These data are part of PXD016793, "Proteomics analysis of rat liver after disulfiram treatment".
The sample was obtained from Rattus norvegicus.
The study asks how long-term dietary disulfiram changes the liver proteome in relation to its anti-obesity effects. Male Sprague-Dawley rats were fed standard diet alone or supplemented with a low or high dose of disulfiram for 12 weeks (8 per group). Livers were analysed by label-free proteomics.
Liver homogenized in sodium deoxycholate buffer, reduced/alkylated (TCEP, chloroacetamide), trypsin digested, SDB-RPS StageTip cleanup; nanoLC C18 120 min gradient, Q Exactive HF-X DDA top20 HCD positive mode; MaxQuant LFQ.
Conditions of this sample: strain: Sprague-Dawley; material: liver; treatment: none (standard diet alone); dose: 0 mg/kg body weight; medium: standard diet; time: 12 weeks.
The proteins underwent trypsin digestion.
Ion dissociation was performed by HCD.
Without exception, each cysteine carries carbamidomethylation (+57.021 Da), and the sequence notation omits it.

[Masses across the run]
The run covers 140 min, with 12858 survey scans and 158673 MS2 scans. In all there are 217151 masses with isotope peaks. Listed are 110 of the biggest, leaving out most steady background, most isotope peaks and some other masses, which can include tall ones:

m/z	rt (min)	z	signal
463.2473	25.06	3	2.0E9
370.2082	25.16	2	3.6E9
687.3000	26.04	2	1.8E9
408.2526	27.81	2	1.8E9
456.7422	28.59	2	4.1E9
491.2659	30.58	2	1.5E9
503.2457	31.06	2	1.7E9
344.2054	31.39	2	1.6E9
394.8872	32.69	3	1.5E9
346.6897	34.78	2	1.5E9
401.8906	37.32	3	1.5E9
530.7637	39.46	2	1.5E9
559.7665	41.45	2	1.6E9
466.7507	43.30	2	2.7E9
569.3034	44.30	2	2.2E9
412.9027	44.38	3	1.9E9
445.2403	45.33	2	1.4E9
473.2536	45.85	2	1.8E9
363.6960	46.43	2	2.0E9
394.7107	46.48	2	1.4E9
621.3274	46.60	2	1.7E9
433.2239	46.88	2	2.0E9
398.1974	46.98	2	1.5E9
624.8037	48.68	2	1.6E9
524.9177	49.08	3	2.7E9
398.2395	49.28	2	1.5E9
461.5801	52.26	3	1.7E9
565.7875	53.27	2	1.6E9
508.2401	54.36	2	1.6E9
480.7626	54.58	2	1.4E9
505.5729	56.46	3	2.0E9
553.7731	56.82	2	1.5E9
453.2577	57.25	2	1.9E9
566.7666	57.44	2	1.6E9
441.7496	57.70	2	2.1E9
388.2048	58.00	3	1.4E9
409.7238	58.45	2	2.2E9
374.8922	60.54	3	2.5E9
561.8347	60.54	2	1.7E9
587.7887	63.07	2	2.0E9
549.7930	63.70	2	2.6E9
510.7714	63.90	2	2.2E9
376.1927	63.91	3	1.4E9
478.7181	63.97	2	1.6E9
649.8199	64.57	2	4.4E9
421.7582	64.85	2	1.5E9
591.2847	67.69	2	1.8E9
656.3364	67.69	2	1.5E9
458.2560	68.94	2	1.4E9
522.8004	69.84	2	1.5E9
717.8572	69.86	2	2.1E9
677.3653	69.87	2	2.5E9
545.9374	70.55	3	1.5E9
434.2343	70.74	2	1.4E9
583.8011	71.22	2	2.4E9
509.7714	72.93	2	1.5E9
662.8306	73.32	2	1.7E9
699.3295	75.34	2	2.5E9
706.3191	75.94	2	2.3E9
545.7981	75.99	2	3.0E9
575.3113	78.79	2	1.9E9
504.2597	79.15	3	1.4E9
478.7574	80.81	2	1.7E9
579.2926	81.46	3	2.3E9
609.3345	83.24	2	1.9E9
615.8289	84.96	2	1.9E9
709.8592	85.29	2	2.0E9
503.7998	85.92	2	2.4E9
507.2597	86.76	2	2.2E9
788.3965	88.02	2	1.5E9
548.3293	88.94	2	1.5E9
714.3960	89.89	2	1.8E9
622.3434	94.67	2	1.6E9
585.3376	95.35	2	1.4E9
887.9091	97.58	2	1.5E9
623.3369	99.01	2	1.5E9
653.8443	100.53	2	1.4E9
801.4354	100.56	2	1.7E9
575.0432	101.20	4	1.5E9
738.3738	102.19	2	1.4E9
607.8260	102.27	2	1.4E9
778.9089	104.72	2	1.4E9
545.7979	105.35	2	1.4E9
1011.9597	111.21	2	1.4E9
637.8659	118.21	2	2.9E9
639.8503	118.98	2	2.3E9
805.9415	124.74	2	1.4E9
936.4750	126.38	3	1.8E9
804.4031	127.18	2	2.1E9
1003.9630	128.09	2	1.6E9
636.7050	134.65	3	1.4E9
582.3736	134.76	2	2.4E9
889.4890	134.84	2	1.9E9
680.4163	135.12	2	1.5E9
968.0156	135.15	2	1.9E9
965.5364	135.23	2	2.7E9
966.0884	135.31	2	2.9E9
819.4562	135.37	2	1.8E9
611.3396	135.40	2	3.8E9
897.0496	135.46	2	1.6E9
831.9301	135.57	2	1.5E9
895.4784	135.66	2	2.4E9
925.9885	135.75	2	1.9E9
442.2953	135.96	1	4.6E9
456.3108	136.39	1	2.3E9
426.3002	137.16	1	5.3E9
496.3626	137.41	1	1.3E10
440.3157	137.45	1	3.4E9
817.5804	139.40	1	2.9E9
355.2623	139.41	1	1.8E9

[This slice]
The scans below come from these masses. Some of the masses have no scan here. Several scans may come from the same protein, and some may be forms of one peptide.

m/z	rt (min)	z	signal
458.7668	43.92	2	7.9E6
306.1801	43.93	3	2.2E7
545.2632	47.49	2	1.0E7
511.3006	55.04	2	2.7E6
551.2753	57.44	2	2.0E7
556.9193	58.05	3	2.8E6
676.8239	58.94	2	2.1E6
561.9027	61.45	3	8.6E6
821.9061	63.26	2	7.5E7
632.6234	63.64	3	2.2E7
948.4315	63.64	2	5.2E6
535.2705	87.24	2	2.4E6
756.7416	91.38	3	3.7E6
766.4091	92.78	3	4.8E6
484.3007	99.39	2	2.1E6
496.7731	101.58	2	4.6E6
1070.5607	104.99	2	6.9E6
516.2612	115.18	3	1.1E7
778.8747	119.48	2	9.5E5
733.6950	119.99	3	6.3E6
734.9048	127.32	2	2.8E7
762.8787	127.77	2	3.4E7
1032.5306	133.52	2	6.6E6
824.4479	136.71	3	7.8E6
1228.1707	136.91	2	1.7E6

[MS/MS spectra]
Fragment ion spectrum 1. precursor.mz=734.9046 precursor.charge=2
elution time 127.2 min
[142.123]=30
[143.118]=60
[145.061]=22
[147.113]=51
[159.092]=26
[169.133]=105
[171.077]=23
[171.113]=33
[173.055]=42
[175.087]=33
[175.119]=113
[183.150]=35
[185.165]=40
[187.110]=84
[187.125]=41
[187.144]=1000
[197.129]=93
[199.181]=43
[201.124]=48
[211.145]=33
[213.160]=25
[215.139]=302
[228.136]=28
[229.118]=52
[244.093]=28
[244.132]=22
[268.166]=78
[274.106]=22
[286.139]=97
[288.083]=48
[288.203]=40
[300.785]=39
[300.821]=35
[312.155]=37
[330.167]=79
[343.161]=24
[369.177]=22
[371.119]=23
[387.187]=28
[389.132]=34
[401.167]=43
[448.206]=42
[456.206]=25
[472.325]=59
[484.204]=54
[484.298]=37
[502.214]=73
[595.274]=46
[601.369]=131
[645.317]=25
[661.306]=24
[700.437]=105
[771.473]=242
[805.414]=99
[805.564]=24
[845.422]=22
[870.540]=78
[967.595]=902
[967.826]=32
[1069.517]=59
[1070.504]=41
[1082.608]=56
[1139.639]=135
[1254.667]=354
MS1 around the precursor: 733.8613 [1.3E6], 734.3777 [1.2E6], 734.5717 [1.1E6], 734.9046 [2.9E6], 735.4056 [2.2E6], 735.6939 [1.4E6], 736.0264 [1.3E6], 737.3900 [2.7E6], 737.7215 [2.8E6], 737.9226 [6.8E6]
Likeliest peptide: TLDGDPVAVEALLR [99%]
Explained peaks: 143.118 [internal VA-CO], 145.061 [internal DG-CO], 171.113 [internal VA], 173.055 [internal DG], 175.119 [y1], 187.144 [a2], 197.129 [b2-H2O], 201.124 [internal LD-CO], 215.139 [b2], 229.118 [internal LD], 268.166 [internal PVA], 286.139 [internal LDG], 288.083 [internal DGD], 288.203 [y2], 312.155 [b3-H2O], 330.167 [b3], 369.177 [b4-H2O], 387.187 [b4], 401.167 [internal LDGD], 472.325 [y4], 484.204 [b5-H2O], 484.298 [y9²⁺], 502.214 [b5], 601.369 [y5], 700.437 [y6], 771.473 [y7], 870.540 [y8], 967.595 [y9], 1139.639 [y11], 1254.667 [y12]

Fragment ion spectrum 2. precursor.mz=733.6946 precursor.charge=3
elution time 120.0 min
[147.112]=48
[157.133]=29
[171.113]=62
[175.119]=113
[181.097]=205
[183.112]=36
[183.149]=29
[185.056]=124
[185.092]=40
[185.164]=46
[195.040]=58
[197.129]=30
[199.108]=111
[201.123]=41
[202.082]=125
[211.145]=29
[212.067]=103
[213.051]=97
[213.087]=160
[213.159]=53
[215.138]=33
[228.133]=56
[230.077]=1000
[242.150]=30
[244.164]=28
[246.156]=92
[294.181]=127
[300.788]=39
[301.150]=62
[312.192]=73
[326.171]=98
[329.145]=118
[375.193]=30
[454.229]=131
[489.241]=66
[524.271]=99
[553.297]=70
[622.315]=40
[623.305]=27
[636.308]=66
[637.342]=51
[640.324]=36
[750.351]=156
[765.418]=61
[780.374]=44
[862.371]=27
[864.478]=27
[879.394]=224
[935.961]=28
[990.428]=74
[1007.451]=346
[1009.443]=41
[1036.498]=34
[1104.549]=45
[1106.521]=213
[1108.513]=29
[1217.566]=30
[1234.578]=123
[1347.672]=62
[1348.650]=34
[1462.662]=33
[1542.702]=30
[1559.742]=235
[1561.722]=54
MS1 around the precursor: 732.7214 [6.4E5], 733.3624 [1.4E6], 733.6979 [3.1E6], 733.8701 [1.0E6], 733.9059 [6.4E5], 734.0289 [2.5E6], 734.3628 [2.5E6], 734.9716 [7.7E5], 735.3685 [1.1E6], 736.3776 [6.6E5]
Likeliest peptide: DNVPTLPDIQVQENFNEAR [99%]
Explained peaks: 171.113 [internal PT-CO], 175.119 [y1], 181.097 [internal PT-H2O], 183.149 [internal LP-CO], 185.092 [internal PD-CO], 197.129 [internal VP], 199.108 [internal PT], 202.082 [a2], 211.145 [internal LP], 212.067 [b2-H2O], 213.051 [b2-NH3], 213.087 [internal PD], 215.138 [internal TL], 228.133 [internal QV], 230.077 [b2], 242.150 [internal IQ], 246.156 [y2], 294.181 [internal PTL-H2O], 301.150 [a3], 312.192 [internal PTL], 326.171 [internal LPD], 329.145 [b3], 454.229 [internal PDIQ], 489.241 [y4], 524.271 [internal PTLPD], 553.297 [internal PDIQV], 622.315 [b6-H2O], 623.305 [b6-NH3], 636.308 [y5], 640.324 [b6], 750.351 [y6], 780.374 [y13²⁺], 862.371 [y7-NH3], 879.394 [y7], 935.961 [y16²⁺], 990.428 [y8-NH3], 1007.451 [y8], 1106.521 [y9], 1234.578 [y10], 1347.672 [y11], 1542.702 [y13-NH3], 1559.742 [y13]

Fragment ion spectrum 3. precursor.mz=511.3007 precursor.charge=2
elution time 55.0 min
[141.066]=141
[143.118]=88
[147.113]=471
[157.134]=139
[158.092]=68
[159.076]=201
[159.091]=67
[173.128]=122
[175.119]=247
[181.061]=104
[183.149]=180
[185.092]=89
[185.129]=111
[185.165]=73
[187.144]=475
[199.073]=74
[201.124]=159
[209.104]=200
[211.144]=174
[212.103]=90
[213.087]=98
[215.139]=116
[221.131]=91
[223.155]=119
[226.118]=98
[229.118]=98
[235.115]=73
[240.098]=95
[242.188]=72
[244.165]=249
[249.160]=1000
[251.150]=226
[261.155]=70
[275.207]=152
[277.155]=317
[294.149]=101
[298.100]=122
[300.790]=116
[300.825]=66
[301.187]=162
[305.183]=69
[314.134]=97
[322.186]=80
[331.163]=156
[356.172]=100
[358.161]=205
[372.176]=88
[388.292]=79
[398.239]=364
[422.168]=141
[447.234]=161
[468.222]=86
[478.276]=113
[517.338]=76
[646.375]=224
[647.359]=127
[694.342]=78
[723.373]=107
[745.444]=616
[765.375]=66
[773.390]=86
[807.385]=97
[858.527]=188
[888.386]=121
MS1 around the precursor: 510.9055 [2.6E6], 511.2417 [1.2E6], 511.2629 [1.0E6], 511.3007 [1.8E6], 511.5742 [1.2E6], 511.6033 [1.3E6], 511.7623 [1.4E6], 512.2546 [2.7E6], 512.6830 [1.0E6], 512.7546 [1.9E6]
Likeliest peptide: YLVEEIKK [99%]
Explained peaks: 147.113 [y1], 249.160 [a2], 275.207 [y2], 277.155 [b2], 358.161 [internal VEE], 372.176 [internal EEI], 388.292 [y3], 517.338 [y4], 646.375 [y5], 745.444 [y6], 858.527 [y7]

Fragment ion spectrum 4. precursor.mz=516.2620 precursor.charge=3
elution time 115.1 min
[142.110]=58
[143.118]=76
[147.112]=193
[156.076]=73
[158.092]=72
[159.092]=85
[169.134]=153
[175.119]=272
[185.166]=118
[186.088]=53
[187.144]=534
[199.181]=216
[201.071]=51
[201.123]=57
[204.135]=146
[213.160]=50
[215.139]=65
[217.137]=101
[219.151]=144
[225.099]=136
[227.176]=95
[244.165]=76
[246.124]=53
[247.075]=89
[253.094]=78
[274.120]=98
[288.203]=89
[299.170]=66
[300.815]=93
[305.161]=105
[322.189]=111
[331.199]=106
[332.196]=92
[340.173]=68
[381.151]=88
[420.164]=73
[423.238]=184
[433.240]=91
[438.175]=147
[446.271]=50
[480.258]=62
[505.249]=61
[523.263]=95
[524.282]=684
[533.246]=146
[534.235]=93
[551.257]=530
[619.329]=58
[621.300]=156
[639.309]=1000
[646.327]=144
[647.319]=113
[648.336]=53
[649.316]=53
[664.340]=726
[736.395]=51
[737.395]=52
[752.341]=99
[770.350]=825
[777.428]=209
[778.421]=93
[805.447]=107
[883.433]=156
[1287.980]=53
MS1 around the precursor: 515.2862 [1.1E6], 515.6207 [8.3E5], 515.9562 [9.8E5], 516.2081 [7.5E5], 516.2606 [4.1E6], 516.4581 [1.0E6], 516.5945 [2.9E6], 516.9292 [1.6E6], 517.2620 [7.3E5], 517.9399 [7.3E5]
Likeliest peptide: QLGDPQMLM(+15.99)KDVR [90%]
Explained peaks: 158.092 [y1-NH3], 175.119 [y1], 299.170 [b3], 621.300 [b6-H2O], 639.309 [b6], 646.327 [y5-H2O], 647.319 [y5-NH3], 664.340 [y5], 752.341 [b7-H2O], 770.350 [b7], 777.428 [y6], 883.433 [b8]

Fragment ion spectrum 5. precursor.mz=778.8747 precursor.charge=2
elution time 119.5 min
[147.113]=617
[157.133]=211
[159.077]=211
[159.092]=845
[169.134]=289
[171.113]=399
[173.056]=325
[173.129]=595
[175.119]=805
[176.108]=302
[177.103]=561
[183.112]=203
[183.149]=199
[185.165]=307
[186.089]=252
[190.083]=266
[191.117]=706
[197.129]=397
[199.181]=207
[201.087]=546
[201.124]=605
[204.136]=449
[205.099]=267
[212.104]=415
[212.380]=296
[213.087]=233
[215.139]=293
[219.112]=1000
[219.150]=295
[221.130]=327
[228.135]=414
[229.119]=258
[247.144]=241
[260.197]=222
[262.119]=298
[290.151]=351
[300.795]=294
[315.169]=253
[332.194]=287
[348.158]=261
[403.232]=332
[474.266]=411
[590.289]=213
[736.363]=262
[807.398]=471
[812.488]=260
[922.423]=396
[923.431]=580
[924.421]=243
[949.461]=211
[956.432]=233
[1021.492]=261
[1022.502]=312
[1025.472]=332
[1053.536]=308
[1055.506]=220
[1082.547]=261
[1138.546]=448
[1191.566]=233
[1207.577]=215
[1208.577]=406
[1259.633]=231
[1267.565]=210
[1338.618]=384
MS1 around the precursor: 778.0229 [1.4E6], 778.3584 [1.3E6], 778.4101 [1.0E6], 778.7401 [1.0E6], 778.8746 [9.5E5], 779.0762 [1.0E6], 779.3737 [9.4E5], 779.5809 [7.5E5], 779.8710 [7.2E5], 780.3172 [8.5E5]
Likeliest peptide: AFAELW(+31.99)AFDAAQGK [90%]
Explained peaks: 147.113 [y1], 159.092 [imm. W], 191.117 [a2], 204.136 [y2], 219.112 [b2], 290.151 [b3], 315.169 [y3-NH3], 332.194 [y3], 348.158 [internal FAE], 403.232 [y4], 474.266 [y5], 736.363 [y7], 807.398 [y8], 1025.472 [y9], 1138.546 [y10], 1338.618 [y12]

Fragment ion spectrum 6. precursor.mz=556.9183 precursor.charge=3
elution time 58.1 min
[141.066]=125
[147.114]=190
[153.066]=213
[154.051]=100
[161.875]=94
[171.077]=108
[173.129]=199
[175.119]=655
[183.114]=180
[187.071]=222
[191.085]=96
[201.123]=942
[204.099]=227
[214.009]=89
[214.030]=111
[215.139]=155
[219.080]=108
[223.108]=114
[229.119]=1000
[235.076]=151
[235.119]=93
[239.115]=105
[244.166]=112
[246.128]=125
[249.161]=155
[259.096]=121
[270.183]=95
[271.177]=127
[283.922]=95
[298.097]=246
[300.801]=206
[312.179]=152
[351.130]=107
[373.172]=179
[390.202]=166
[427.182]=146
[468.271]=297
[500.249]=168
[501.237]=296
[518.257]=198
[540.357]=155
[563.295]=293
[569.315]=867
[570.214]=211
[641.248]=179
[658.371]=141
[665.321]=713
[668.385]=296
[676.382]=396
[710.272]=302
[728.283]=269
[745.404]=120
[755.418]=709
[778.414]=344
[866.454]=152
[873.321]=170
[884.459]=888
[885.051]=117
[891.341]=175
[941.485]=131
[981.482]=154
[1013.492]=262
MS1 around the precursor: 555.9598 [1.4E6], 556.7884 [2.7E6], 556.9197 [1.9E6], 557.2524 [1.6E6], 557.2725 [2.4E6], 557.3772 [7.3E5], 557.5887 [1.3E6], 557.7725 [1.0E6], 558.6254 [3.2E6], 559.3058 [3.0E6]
Likeliest peptide: CHGSQASYLFQQDK [99%]
Explained peaks: 147.114 [y1], 298.097 [b2], 373.172 [y3-NH3], 390.202 [y3], 500.249 [y4-H2O], 501.237 [y4-NH3], 518.257 [y4], 570.214 [b5], 641.248 [b6], 665.321 [y5], 710.272 [b7-H2O], 728.283 [b7], 778.414 [y6], 873.321 [b8-H2O], 891.341 [b8], 941.485 [y7]

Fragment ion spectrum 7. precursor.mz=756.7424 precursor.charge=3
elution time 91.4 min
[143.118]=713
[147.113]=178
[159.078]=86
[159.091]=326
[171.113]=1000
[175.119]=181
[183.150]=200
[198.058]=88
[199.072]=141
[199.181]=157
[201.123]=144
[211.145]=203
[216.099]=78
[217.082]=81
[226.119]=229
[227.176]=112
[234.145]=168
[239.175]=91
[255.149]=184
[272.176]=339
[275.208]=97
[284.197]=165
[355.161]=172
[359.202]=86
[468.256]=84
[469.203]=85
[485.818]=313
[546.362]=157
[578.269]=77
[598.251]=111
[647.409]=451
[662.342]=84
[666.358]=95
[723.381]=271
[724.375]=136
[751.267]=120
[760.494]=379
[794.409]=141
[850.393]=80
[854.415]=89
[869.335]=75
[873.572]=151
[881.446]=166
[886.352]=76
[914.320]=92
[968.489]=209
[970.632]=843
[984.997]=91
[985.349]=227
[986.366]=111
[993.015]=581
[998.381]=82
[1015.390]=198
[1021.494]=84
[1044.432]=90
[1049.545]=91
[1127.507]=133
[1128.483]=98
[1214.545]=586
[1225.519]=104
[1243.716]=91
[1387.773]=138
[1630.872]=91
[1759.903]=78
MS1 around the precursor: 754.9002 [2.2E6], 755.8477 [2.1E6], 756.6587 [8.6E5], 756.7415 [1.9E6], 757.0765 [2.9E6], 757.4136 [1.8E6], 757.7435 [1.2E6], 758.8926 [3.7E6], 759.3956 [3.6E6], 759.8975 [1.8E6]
Likeliest peptide: AVLPQENEGSGSEPLITGTLKK [99%]
Explained peaks: 143.118 [a2], 147.113 [y1], 159.078 [internal TG], 171.113 [b2], 183.150 [internal LP-CO], 199.072 [internal SE-H2O], 199.181 [internal LI-CO], 211.145 [internal LP], 217.082 [internal SE], 226.119 [internal PQ], 227.176 [internal LI], 275.208 [y2], 284.197 [b3], 355.161 [internal PQE], 469.203 [internal PQEN], 485.818 [y9²⁺], 546.362 [y5], 598.251 [internal PQENE], 647.409 [y6], 662.342 [y19³⁺], 760.494 [y7], 873.572 [y8], 881.446 [b8], 970.632 [y9], 993.015 [y19²⁺], 1049.545 [y20²⁺], 1243.716 [y12], 1387.773 [y14], 1630.872 [y16], 1759.903 [y17]

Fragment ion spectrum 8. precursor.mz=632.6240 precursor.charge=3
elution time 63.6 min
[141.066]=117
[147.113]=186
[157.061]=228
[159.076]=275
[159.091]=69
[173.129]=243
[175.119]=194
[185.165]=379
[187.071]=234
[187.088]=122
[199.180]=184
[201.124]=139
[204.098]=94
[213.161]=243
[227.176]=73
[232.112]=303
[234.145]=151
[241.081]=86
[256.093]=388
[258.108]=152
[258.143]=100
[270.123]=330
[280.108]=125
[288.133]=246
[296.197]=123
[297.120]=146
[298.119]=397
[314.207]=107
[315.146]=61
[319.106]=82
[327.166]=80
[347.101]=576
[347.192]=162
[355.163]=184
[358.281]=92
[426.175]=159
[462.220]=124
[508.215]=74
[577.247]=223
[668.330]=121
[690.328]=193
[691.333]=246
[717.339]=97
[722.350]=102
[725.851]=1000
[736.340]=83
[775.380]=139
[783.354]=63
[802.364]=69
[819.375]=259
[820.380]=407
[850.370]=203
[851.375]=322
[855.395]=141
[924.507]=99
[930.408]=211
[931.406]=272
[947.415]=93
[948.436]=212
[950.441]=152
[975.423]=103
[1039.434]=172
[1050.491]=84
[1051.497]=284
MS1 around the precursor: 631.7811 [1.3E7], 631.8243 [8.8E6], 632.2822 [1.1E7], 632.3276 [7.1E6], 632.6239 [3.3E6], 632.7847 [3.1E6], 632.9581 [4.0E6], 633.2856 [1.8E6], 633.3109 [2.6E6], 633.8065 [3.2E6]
Likeliest peptide: GECVPGDREVESTSFAR [90%]
Explained peaks: 159.076 [a2], 175.119 [y1], 187.071 [b2], 319.106 [a3], 347.101 [b3], 668.330 [y6], 717.339 [y13-NH3²⁺], 725.851 [y13²⁺], 775.380 [y14²⁺], 855.395 [y15²⁺]
Another precursor seems to contribute: EWQELDDAEK [z=2] - 147.113 [y1], 347.192 [y3], 462.220 [y4], 577.247 [y5], 690.328 [y6], 819.375 [y7]

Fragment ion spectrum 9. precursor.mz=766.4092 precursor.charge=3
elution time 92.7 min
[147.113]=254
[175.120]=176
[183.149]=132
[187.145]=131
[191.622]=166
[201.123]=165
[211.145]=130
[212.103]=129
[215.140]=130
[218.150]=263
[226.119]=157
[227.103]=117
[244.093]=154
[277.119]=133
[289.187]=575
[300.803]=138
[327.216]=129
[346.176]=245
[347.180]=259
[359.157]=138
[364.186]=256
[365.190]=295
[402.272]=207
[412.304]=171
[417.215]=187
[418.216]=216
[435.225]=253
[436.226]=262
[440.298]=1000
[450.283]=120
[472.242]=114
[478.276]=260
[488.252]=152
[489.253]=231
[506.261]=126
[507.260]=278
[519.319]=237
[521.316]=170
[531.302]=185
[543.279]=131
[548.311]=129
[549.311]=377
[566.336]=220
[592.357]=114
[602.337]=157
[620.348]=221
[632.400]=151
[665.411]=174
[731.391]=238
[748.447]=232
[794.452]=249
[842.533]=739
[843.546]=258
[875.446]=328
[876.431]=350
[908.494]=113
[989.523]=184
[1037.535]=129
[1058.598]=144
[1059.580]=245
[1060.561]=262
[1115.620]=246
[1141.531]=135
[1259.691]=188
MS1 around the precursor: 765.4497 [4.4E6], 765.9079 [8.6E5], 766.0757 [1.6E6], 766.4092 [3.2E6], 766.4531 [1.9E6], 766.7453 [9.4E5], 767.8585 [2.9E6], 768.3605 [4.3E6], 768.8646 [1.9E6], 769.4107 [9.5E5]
Likeliest peptide: RAVLPQENEGSGSEPLITGTLK isolated at M+1 [99%]
Explained peaks: 147.113 [y1], 201.123 [y4-NH3²⁺], 327.216 [b3], 412.304 [a4], 440.298 [b4], 519.319 [y5], 549.311 [y11-H2O²⁺], 632.400 [y6], 665.411 [b6], 794.452 [b7], 842.533 [y8], 908.494 [b8], 1037.535 [b9], 1058.598 [y10], 1115.620 [y11], 1259.691 [y13]

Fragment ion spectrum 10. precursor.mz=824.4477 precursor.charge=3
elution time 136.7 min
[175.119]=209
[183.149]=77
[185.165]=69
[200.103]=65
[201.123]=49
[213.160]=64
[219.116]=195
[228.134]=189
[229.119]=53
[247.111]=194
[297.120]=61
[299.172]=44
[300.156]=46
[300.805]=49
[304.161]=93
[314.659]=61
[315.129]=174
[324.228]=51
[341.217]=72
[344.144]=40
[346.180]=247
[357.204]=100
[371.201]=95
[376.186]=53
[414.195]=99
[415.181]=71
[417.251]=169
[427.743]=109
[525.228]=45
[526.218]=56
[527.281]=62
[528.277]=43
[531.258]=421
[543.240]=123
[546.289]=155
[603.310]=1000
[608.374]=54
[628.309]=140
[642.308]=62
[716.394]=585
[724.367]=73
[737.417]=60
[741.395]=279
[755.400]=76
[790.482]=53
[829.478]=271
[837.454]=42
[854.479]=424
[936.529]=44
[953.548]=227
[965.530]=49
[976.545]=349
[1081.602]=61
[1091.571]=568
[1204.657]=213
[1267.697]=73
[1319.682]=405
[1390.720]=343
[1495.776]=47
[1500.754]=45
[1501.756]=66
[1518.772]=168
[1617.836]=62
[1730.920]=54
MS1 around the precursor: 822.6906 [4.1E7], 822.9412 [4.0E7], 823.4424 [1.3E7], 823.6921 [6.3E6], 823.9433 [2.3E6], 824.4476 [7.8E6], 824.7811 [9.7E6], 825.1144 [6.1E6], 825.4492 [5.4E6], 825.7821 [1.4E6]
Likeliest peptide: M(+15.99)VVANPILVQADIDFLLGELER [99%]
Explained peaks: 175.119 [y1], 185.165 [internal LV-CO], 200.103 [internal QA], 201.123 [internal DI-CO], 213.160 [internal LV], 219.116 [a2], 228.134 [internal VQ], 229.119 [internal DI], 247.111 [b2], 299.172 [internal VQA], 300.156 [internal ADI], 304.161 [y2], 315.129 [internal QAD], 324.228 [internal PIL], 341.217 [internal LVQ], 344.144 [internal DID], 346.180 [b3], 376.186 [internal IDF], 414.195 [internal VQAD], 415.181 [internal ADID], 528.277 [y4-H2O], 531.258 [b5], 546.289 [y4], 603.310 [y5], 628.309 [b6], 716.394 [y6], 724.367 [b7-NH3], 741.395 [b7], 790.482 [b8-CH4SO], 829.478 [y7], 837.454 [b8-NH3], 854.479 [b8], 936.529 [b9-NH3], 953.548 [b9], 976.545 [y8], 1081.602 [b10], 1091.571 [y9], 1204.657 [y10], 1319.682 [y11], 1390.720 [y12], 1495.776 [b14], 1501.756 [y13-NH3], 1518.772 [y13], 1617.836 [y14], 1730.920 [y15]

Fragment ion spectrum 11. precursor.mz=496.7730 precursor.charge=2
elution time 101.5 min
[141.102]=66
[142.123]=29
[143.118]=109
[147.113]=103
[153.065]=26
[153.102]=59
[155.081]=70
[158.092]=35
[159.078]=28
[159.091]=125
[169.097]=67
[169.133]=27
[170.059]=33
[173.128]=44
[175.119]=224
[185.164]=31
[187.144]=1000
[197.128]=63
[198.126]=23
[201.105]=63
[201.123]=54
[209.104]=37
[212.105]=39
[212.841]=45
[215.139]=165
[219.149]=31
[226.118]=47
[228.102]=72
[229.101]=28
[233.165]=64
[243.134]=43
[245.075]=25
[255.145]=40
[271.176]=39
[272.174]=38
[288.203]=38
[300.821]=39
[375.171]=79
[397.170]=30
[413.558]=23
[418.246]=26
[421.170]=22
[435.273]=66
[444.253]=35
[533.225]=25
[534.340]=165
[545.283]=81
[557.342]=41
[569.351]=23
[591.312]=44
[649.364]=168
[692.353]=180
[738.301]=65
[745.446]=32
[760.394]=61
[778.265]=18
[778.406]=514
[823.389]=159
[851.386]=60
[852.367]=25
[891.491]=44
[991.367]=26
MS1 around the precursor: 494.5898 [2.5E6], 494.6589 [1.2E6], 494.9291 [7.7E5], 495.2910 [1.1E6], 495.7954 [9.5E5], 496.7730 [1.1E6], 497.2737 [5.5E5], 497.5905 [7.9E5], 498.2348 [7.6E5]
Likeliest peptide: TLEDVFLR [99%]
Explained peaks: 158.092 [y1-NH3], 175.119 [y1], 187.144 [a2], 197.128 [b2-H2O], 215.139 [b2], 243.134 [internal LE], 245.075 [internal ED], 271.176 [y2-NH3], 288.203 [y2], 418.246 [y3-NH3], 435.273 [y3], 534.340 [y4], 649.364 [y5], 760.394 [y6-H2O], 778.406 [y6], 891.491 [y7]

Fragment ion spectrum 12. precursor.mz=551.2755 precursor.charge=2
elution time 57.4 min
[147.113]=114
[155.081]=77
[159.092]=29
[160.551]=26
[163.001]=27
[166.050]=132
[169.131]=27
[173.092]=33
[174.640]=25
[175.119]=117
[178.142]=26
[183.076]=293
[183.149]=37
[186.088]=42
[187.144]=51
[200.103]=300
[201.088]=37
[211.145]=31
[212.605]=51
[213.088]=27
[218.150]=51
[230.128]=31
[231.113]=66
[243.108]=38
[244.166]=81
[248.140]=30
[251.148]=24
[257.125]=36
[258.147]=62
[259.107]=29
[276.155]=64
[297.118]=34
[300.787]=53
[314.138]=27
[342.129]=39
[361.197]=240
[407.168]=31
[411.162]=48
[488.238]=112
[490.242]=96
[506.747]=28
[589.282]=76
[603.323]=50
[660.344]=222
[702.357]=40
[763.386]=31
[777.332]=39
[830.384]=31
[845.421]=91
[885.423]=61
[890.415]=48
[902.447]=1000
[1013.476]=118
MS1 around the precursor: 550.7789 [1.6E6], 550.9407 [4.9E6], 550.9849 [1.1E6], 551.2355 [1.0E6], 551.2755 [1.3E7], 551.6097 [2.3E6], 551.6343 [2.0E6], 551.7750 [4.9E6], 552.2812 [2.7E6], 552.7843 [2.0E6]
Likeliest peptide: AQGGQGLEWR [99%]
Explained peaks: 159.092 [imm. W], 175.119 [y1], 183.076 [b2-NH3], 186.088 [internal QG], 200.103 [b2], 243.108 [internal QGG], 257.125 [b3], 297.118 [b4-NH3], 361.197 [y2], 490.242 [y3], 506.747 [y9-H2O²⁺], 603.323 [y4], 660.344 [y5], 845.421 [y7], 885.423 [y8-NH3], 902.447 [y8], 1013.476 [y9-NH3]

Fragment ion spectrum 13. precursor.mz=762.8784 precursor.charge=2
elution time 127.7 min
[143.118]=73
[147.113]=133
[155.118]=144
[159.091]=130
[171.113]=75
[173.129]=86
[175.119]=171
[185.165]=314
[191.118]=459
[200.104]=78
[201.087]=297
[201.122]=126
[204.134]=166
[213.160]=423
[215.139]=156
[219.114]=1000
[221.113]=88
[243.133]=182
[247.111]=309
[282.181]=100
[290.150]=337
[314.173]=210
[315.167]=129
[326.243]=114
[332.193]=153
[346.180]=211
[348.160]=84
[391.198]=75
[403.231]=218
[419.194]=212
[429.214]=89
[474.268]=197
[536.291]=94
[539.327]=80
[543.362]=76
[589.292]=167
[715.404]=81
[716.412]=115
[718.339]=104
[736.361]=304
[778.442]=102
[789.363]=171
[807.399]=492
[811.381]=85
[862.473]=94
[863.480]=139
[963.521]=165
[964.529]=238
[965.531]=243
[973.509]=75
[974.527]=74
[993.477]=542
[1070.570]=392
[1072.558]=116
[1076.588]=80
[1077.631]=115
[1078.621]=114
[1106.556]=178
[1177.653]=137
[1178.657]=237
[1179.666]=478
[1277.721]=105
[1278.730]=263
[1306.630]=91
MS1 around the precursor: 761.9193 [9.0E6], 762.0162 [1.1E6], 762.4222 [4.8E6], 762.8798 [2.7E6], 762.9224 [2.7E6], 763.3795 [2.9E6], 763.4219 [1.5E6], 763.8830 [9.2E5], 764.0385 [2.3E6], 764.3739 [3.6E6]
Compared with scan 5, the neutral mass is about 31.99 Da lighter. Shared peaks include scan 5's b3, y1, y2, y3, y4, y5, y7 and y8. Shifted by that mass: that scan's y9 to 993.477, y10 to 1106.556, y12 to 1306.630.
Likeliest peptide: AFAELWAFDAAQGK [99%]
Explained peaks: 147.113 [y1], 159.091 [imm. W], 191.118 [a2], 200.104 [internal AQ], 201.087 [internal AE], 204.134 [y2], 215.139 [internal EL-CO], 219.114 [b2], 243.133 [internal EL], 290.150 [b3], 314.173 [internal AEL], 315.167 [y3-NH3], 332.193 [y3], 391.198 [a4], 403.231 [y4], 419.194 [b4], 429.214 [internal ELW], 474.268 [y5], 589.292 [y6], 718.339 [y7-H2O], 736.361 [y7], 807.399 [y8], 993.477 [y9], 1106.556 [y10], 1306.630 [y12]
Another precursor seems to contribute: M(+15.99)VVTLTFGDVVAVR [z=2] - 175.119 [y1], 247.111 [b2], 346.180 [b3], 543.362 [y5], 862.473 [y8], 963.521 [y9], 1177.653 [y11]

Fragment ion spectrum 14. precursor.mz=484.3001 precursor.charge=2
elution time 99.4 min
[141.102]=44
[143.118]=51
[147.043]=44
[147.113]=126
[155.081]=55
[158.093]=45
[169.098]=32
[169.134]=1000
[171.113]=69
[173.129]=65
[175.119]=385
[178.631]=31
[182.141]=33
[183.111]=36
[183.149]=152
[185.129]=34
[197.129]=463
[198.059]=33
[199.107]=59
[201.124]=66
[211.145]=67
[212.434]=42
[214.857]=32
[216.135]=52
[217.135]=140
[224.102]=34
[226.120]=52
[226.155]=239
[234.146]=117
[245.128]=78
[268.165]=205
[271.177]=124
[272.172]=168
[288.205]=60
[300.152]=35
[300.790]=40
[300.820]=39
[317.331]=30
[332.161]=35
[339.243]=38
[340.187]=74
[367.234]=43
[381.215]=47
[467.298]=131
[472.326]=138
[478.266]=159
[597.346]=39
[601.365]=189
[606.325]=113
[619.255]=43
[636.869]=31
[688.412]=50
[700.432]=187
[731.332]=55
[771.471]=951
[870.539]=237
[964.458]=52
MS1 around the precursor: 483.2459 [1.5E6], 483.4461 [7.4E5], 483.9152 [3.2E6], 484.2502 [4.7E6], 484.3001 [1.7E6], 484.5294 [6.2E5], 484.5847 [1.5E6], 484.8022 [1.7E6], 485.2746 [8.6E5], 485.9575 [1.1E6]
Against scan 1, this peptide measures about 501.21 Da lighter. The peaks in common include scan 1's y1, y2, y4, y5, y6, y7 and y8.
Likeliest peptide: PVAVEALLR [99%]
Explained peaks: 143.118 [internal VA-CO], 158.093 [y1-NH3], 169.134 [a2], 171.113 [internal VA], 175.119 [y1], 185.129 [internal AL], 197.129 [b2], 268.165 [b3], 271.177 [y2-NH3], 288.205 [y2], 367.234 [b4], 472.326 [y4], 478.266 [b5-H2O], 601.365 [y5], 700.432 [y6], 771.471 [y7], 870.539 [y8]

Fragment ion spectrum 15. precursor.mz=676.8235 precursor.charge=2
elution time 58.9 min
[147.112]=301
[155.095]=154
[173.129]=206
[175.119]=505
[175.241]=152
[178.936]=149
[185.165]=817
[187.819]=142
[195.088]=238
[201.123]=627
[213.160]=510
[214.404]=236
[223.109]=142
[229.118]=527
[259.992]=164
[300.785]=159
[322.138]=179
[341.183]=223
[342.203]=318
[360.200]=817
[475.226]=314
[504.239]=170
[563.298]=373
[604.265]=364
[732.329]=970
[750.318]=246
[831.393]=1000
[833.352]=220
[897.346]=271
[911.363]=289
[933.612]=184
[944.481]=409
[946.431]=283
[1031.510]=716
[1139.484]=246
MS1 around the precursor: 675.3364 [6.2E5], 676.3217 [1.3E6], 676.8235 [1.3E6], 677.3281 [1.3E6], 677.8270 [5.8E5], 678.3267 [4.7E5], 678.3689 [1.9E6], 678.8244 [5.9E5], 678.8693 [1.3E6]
Likeliest peptide: unidentified

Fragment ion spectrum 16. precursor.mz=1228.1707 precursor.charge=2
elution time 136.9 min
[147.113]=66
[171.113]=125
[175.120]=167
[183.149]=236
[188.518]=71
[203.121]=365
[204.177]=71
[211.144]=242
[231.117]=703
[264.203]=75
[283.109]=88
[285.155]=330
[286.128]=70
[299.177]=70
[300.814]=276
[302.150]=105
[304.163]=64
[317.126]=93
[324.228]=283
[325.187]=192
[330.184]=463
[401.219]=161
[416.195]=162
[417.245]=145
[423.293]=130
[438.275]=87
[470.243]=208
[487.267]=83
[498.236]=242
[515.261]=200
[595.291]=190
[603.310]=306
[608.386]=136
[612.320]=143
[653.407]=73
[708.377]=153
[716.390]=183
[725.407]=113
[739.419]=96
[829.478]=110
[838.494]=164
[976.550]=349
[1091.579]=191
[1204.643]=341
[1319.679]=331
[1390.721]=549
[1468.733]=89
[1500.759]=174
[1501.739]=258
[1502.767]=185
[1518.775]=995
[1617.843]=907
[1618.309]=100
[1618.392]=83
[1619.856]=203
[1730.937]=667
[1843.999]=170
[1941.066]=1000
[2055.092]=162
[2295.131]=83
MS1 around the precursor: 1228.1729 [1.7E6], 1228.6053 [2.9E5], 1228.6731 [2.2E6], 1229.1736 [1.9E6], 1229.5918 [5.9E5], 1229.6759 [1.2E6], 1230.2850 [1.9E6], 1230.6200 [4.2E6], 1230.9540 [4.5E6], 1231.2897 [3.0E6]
Relative to scan 10, the neutral mass is about 15.99 Da lighter. The peaks in common include that scan's y8, y9, y10, y11, y12, y13, y14 and y15. Moved by the same mass: that scan's b2 to 231.117, b3 to 330.184, b5 to 515.261, b6 to 612.320, b7 to 725.407.
Likeliest peptide: MVVANPILVQADIDFLLGELER [99%]
Explained peaks: 171.113 [internal VA], 175.120 [y1], 183.149 [internal PI-CO], 203.121 [a2], 211.144 [internal PI], 231.117 [b2], 285.155 [internal VAN], 304.163 [y2], 324.228 [internal PIL], 325.187 [internal NPI], 330.184 [b3], 401.219 [b4], 417.245 [y3], 423.293 [internal PILV], 487.267 [a5], 498.236 [b5-NH3], 515.261 [b5], 595.291 [b6-NH3], 603.310 [y5], 612.320 [b6], 708.377 [b7-NH3], 716.390 [y6], 725.407 [b7], 829.478 [y7], 838.494 [b8], 976.550 [y8], 1091.579 [y9], 1204.643 [y10], 1319.679 [y11], 1390.721 [y12], 1500.759 [y13-H2O], 1501.739 [y13-NH3], 1518.775 [y13], 1617.843 [y14], 1730.937 [y15], 1843.999 [y16], 1941.066 [y17], 2055.092 [y18]

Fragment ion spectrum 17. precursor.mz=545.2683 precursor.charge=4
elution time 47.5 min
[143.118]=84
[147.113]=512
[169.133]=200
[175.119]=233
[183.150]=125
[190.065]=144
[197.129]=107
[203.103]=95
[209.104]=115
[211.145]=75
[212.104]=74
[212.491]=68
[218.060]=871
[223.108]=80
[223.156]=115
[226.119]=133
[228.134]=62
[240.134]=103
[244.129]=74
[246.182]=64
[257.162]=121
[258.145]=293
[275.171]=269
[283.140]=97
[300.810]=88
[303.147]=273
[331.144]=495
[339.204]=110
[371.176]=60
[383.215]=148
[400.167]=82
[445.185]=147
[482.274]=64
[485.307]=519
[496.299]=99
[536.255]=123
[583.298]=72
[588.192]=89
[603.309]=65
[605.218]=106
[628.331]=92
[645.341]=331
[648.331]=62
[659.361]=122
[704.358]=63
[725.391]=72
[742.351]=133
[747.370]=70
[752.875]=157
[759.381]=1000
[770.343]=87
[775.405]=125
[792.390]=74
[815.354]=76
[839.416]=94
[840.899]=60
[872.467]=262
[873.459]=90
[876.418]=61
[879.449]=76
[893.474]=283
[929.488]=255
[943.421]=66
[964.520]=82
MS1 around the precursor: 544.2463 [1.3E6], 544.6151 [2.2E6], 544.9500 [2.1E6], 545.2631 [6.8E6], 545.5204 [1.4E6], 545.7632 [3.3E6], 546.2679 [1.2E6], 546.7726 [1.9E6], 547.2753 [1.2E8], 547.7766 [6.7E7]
Likeliest peptide: GDKPVSYEEAHAPHYIAHR isolated at M+1 [90%]
Explained peaks: 175.119 [y1], 240.134 [b5-H2O²⁺], 283.140 [b3-H2O], 383.215 [y3], 496.299 [y4], 659.361 [y5], 747.370 [b7], 840.899 [y14²⁺], 876.418 [b8], 893.474 [y7], 964.520 [y8]

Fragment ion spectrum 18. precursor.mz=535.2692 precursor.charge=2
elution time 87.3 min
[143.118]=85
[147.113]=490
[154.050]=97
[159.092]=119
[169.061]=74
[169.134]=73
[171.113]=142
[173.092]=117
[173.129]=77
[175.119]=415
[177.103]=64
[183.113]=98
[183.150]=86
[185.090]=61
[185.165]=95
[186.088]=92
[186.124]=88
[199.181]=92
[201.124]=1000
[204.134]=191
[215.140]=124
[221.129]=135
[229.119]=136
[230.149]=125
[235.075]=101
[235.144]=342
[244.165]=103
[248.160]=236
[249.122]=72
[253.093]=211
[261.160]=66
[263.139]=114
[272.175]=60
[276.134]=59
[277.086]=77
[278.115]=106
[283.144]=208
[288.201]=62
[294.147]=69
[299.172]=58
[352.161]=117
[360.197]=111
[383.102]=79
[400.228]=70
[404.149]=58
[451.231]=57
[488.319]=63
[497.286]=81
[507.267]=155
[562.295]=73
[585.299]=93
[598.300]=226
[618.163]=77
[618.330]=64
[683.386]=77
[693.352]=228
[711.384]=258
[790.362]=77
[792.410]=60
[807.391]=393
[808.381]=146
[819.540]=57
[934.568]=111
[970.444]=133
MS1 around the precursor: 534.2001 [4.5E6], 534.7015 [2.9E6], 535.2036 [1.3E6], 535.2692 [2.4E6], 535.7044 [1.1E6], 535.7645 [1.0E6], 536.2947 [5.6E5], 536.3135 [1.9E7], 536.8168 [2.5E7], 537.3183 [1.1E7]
Likeliest peptide: VYNWFANR [90%]
Explained peaks: 159.092 [imm. W], 175.119 [y1], 235.144 [a2], 263.139 [b2], 360.197 [y3], 507.267 [y4], 693.352 [y5], 790.362 [y6-NH3], 807.391 [y6]

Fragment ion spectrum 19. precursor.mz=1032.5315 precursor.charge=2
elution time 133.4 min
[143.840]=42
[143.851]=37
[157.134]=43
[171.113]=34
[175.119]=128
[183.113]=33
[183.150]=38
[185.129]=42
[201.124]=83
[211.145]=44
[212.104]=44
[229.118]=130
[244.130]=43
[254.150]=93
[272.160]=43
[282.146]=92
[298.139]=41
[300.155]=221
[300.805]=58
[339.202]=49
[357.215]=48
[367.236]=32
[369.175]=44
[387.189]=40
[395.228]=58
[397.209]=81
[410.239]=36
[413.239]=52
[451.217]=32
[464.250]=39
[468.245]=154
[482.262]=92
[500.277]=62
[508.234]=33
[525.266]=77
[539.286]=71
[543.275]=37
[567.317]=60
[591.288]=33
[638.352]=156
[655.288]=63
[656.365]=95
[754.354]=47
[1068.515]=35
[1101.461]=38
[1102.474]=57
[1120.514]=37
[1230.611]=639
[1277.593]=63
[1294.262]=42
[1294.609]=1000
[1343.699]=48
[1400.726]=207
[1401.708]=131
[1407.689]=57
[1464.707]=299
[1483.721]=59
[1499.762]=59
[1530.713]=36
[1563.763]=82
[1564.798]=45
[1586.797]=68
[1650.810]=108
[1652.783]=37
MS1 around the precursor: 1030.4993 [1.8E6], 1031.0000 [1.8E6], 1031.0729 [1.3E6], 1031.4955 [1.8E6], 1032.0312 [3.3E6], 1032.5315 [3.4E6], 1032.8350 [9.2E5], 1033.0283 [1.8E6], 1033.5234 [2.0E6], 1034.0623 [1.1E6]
Likeliest peptide: EVALSVGIPENSIVFM(+15.99)ADR isolated at M+1 [99%]
Explained peaks: 157.134 [internal AL-CO], 171.113 [internal VA], 175.119 [y1], 183.150 [internal IP-CO], 185.129 [internal AL], 201.124 [a2], 211.145 [internal IP], 229.118 [b2], 244.130 [internal SVG], 272.160 [a3], 282.146 [b3-H2O], 300.155 [b3], 357.215 [internal LSVG], 367.236 [internal VGIP], 395.228 [b4-H2O], 397.209 [internal GIPE], 413.239 [b4], 482.262 [b5-H2O], 500.277 [b5], 591.288 [y5-CH4SO], 638.352 [b7-H2O], 655.288 [y5], 656.365 [b7], 754.354 [y6], 1068.515 [y9], 1230.611 [y11-CH4SO], 1277.593 [y11-NH3], 1294.609 [y11], 1343.699 [y12-CH4SO], 1407.689 [y12], 1464.707 [y13], 1563.763 [y14], 1650.810 [y15]

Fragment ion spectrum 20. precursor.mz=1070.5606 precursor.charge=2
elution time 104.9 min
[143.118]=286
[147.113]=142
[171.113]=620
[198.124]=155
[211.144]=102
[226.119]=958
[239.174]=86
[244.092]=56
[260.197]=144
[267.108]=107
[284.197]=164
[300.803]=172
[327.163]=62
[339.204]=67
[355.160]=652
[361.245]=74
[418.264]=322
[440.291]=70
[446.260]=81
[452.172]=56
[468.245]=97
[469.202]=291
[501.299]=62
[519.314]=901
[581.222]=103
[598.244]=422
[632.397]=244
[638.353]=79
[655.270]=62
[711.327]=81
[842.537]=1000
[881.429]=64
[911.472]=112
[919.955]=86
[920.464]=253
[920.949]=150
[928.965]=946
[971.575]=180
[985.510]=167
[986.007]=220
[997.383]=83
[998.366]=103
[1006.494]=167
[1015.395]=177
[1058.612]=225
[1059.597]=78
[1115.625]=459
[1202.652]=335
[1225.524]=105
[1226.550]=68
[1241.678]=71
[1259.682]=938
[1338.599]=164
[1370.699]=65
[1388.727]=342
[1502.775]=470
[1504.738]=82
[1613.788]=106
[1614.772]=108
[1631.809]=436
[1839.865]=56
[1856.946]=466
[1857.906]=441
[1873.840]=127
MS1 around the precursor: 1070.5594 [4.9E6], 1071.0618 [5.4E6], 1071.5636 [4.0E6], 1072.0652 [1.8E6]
Relative to scan 7, this peptide measures about 128.10 Da lighter. The peaks in common include scan 7's b2, b3, b8 and y1. Shifted by that mass: scan 7's y5 to 418.264 (y4 here), y6 to 519.314 (y5 here), y7 to 632.397 (y6 here), y9 to 842.537 (y8 here), y12 to 1115.625 (y11 here).
Likeliest peptide: AVLPQENEGSGSEPLITGTLK [99%]
Explained peaks: 143.118 [a2], 147.113 [y1], 171.113 [b2], 198.124 [internal PQ-CO], 211.144 [internal LP], 226.119 [internal PQ], 244.092 [internal EN], 260.197 [y2], 284.197 [b3], 339.204 [internal LPQ], 355.160 [internal PQE], 361.245 [y3], 418.264 [y4], 468.245 [internal LPQE], 469.202 [internal PQEN], 501.299 [y5-H2O], 519.314 [y5], 598.244 [internal PQENE], 632.397 [y6], 638.353 [b6], 655.270 [internal PQENEG], 842.537 [y8], 881.429 [b8], 919.955 [y18-H2O²⁺], 928.965 [y18²⁺], 971.575 [y9], 985.510 [y19²⁺], 986.007 [y19²⁺ M+1], 1058.612 [y10], 1115.625 [y11], 1202.652 [y12], 1241.678 [y13-H2O], 1259.682 [y13], 1370.699 [y14-H2O], 1388.727 [y14], 1502.775 [y15], 1613.788 [y16-H2O], 1614.772 [y16-NH3], 1631.809 [y16], 1856.946 [y18]

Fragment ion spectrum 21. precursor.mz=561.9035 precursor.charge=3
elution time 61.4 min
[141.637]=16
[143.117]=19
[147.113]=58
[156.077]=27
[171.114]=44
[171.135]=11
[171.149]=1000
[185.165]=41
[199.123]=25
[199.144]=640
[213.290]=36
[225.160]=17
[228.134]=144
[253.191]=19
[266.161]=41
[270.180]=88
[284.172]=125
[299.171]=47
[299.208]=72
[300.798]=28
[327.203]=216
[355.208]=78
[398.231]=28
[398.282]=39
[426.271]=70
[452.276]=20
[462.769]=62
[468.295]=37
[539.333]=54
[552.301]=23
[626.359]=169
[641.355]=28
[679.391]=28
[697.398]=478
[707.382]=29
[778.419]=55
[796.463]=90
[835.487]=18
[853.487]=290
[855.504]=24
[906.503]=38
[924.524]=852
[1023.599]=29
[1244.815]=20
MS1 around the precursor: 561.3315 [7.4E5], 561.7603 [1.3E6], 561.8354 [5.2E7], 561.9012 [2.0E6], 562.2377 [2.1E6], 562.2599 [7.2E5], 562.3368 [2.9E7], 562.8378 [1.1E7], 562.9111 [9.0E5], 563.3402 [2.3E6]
Likeliest peptide: no peptide assigned
Part of the spectrum fits: VVAGVASALAHK [z=2] - 147.113 [y1], 199.144 [b2], 270.180 [b3], 284.172 [y2], 327.203 [b4], 355.208 [y3], 426.271 [b5], 468.295 [y4], 539.333 [y5], 626.359 [y6], 697.398 [y7], 796.463 [y8], 853.487 [y9], 924.524 [y10], 1023.599 [y11]

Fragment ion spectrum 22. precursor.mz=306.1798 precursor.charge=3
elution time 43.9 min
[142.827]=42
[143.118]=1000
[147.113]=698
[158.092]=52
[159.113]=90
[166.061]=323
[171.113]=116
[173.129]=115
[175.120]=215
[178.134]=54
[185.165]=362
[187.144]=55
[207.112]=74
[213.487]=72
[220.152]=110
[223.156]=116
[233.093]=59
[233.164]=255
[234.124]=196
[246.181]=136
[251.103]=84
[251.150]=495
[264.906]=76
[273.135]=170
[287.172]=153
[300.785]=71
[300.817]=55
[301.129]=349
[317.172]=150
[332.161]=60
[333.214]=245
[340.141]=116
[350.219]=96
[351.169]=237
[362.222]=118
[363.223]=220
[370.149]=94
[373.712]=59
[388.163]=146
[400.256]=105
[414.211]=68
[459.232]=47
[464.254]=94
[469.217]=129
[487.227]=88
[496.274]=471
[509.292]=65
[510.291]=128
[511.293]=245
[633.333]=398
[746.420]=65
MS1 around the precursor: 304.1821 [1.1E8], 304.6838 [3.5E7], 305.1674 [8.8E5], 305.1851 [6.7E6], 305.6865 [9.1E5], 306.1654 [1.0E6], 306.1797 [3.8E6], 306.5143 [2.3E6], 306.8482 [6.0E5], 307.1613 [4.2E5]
Likeliest peptide: AVIHYSVK [99%]
Explained peaks: 143.118 [a2], 147.113 [y1], 171.113 [b2], 246.181 [y2], 317.172 [y5²⁺], 333.214 [y3], 350.219 [internal VIH], 370.149 [internal HYS-H2O], 373.712 [y6²⁺], 388.163 [internal HYS], 414.211 [internal IHY], 487.227 [internal HYSV], 496.274 [y4], 633.333 [y5], 746.420 [y6]

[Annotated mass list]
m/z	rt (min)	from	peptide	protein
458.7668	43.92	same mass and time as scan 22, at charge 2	AVIHYSVK	Csad
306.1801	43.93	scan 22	AVIHYSVK	Csad
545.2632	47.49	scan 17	GDKPVSYEEAHAPHYIAHR isolated at M+1	Mrps24
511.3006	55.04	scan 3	YLVEEIKK	Csad
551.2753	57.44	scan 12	AQGGQGLEWR	Csad
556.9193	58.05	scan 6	CHGSQASYLFQQDK	Csad
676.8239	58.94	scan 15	no label	-
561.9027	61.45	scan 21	no label	-
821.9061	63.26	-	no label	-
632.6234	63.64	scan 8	GECVPGDREVESTSFAR	Ambp
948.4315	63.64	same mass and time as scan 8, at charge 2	GECVPGDREVESTSFAR	Ambp
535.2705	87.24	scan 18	VYNWFANR	Hnf1a (or a close relative)
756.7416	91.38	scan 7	AVLPQENEGSGSEPLITGTLKK	Ambp
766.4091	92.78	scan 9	RAVLPQENEGSGSEPLITGTLK isolated at M+1	Ambp
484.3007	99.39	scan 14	PVAVEALLR	Csad
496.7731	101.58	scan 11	TLEDVFLR	Mrps24
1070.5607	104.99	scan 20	AVLPQENEGSGSEPLITGTLK	Ambp
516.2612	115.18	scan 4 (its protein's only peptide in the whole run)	QLGDPQMLM(+15.99)KDVR	Beta-galactosidase (Q71SH2) (rests on one peptide)
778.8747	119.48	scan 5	AFAELW(+31.99)AFDAAQGK	Ambp
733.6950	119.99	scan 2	DNVPTLPDIQVQENFNEAR	Ambp
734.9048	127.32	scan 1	TLDGDPVAVEALLR	Csad
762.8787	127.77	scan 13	AFAELWAFDAAQGK	Ambp
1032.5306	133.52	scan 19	EVALSVGIPENSIVFM(+15.99)ADR isolated at M+1	Ambp
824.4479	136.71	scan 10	M(+15.99)VVANPILVQADIDFLLGELER	Csad
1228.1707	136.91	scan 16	MVVANPILVQADIDFLLGELER	Csad

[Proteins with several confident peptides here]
- Scans 1, 3, 6, 10, 12, 14, 16 and 22: 7 peptides of Cysteine sulfinic acid decarboxylase (Csad, Q64611). These scans cover residues 9-22, 76-83, 328-341, 371-380, 390-397 and 467-488 of its 493 residues.
- Scans 2, 5, 7, 8, 9, 13, 19 and 20: 7 peptides of Protein AMBP (Ambp, Q64240). These scans cover residues 20-38, 166-201, 204-226 and 297-310 of its 349 residues.
- Scans 11 and 17: 2 peptides of Mitochondrial ribosomal protein S24 (Mrps24, A9UMV2). These scans cover residues 47-65 and 86-93 of its 167 residues.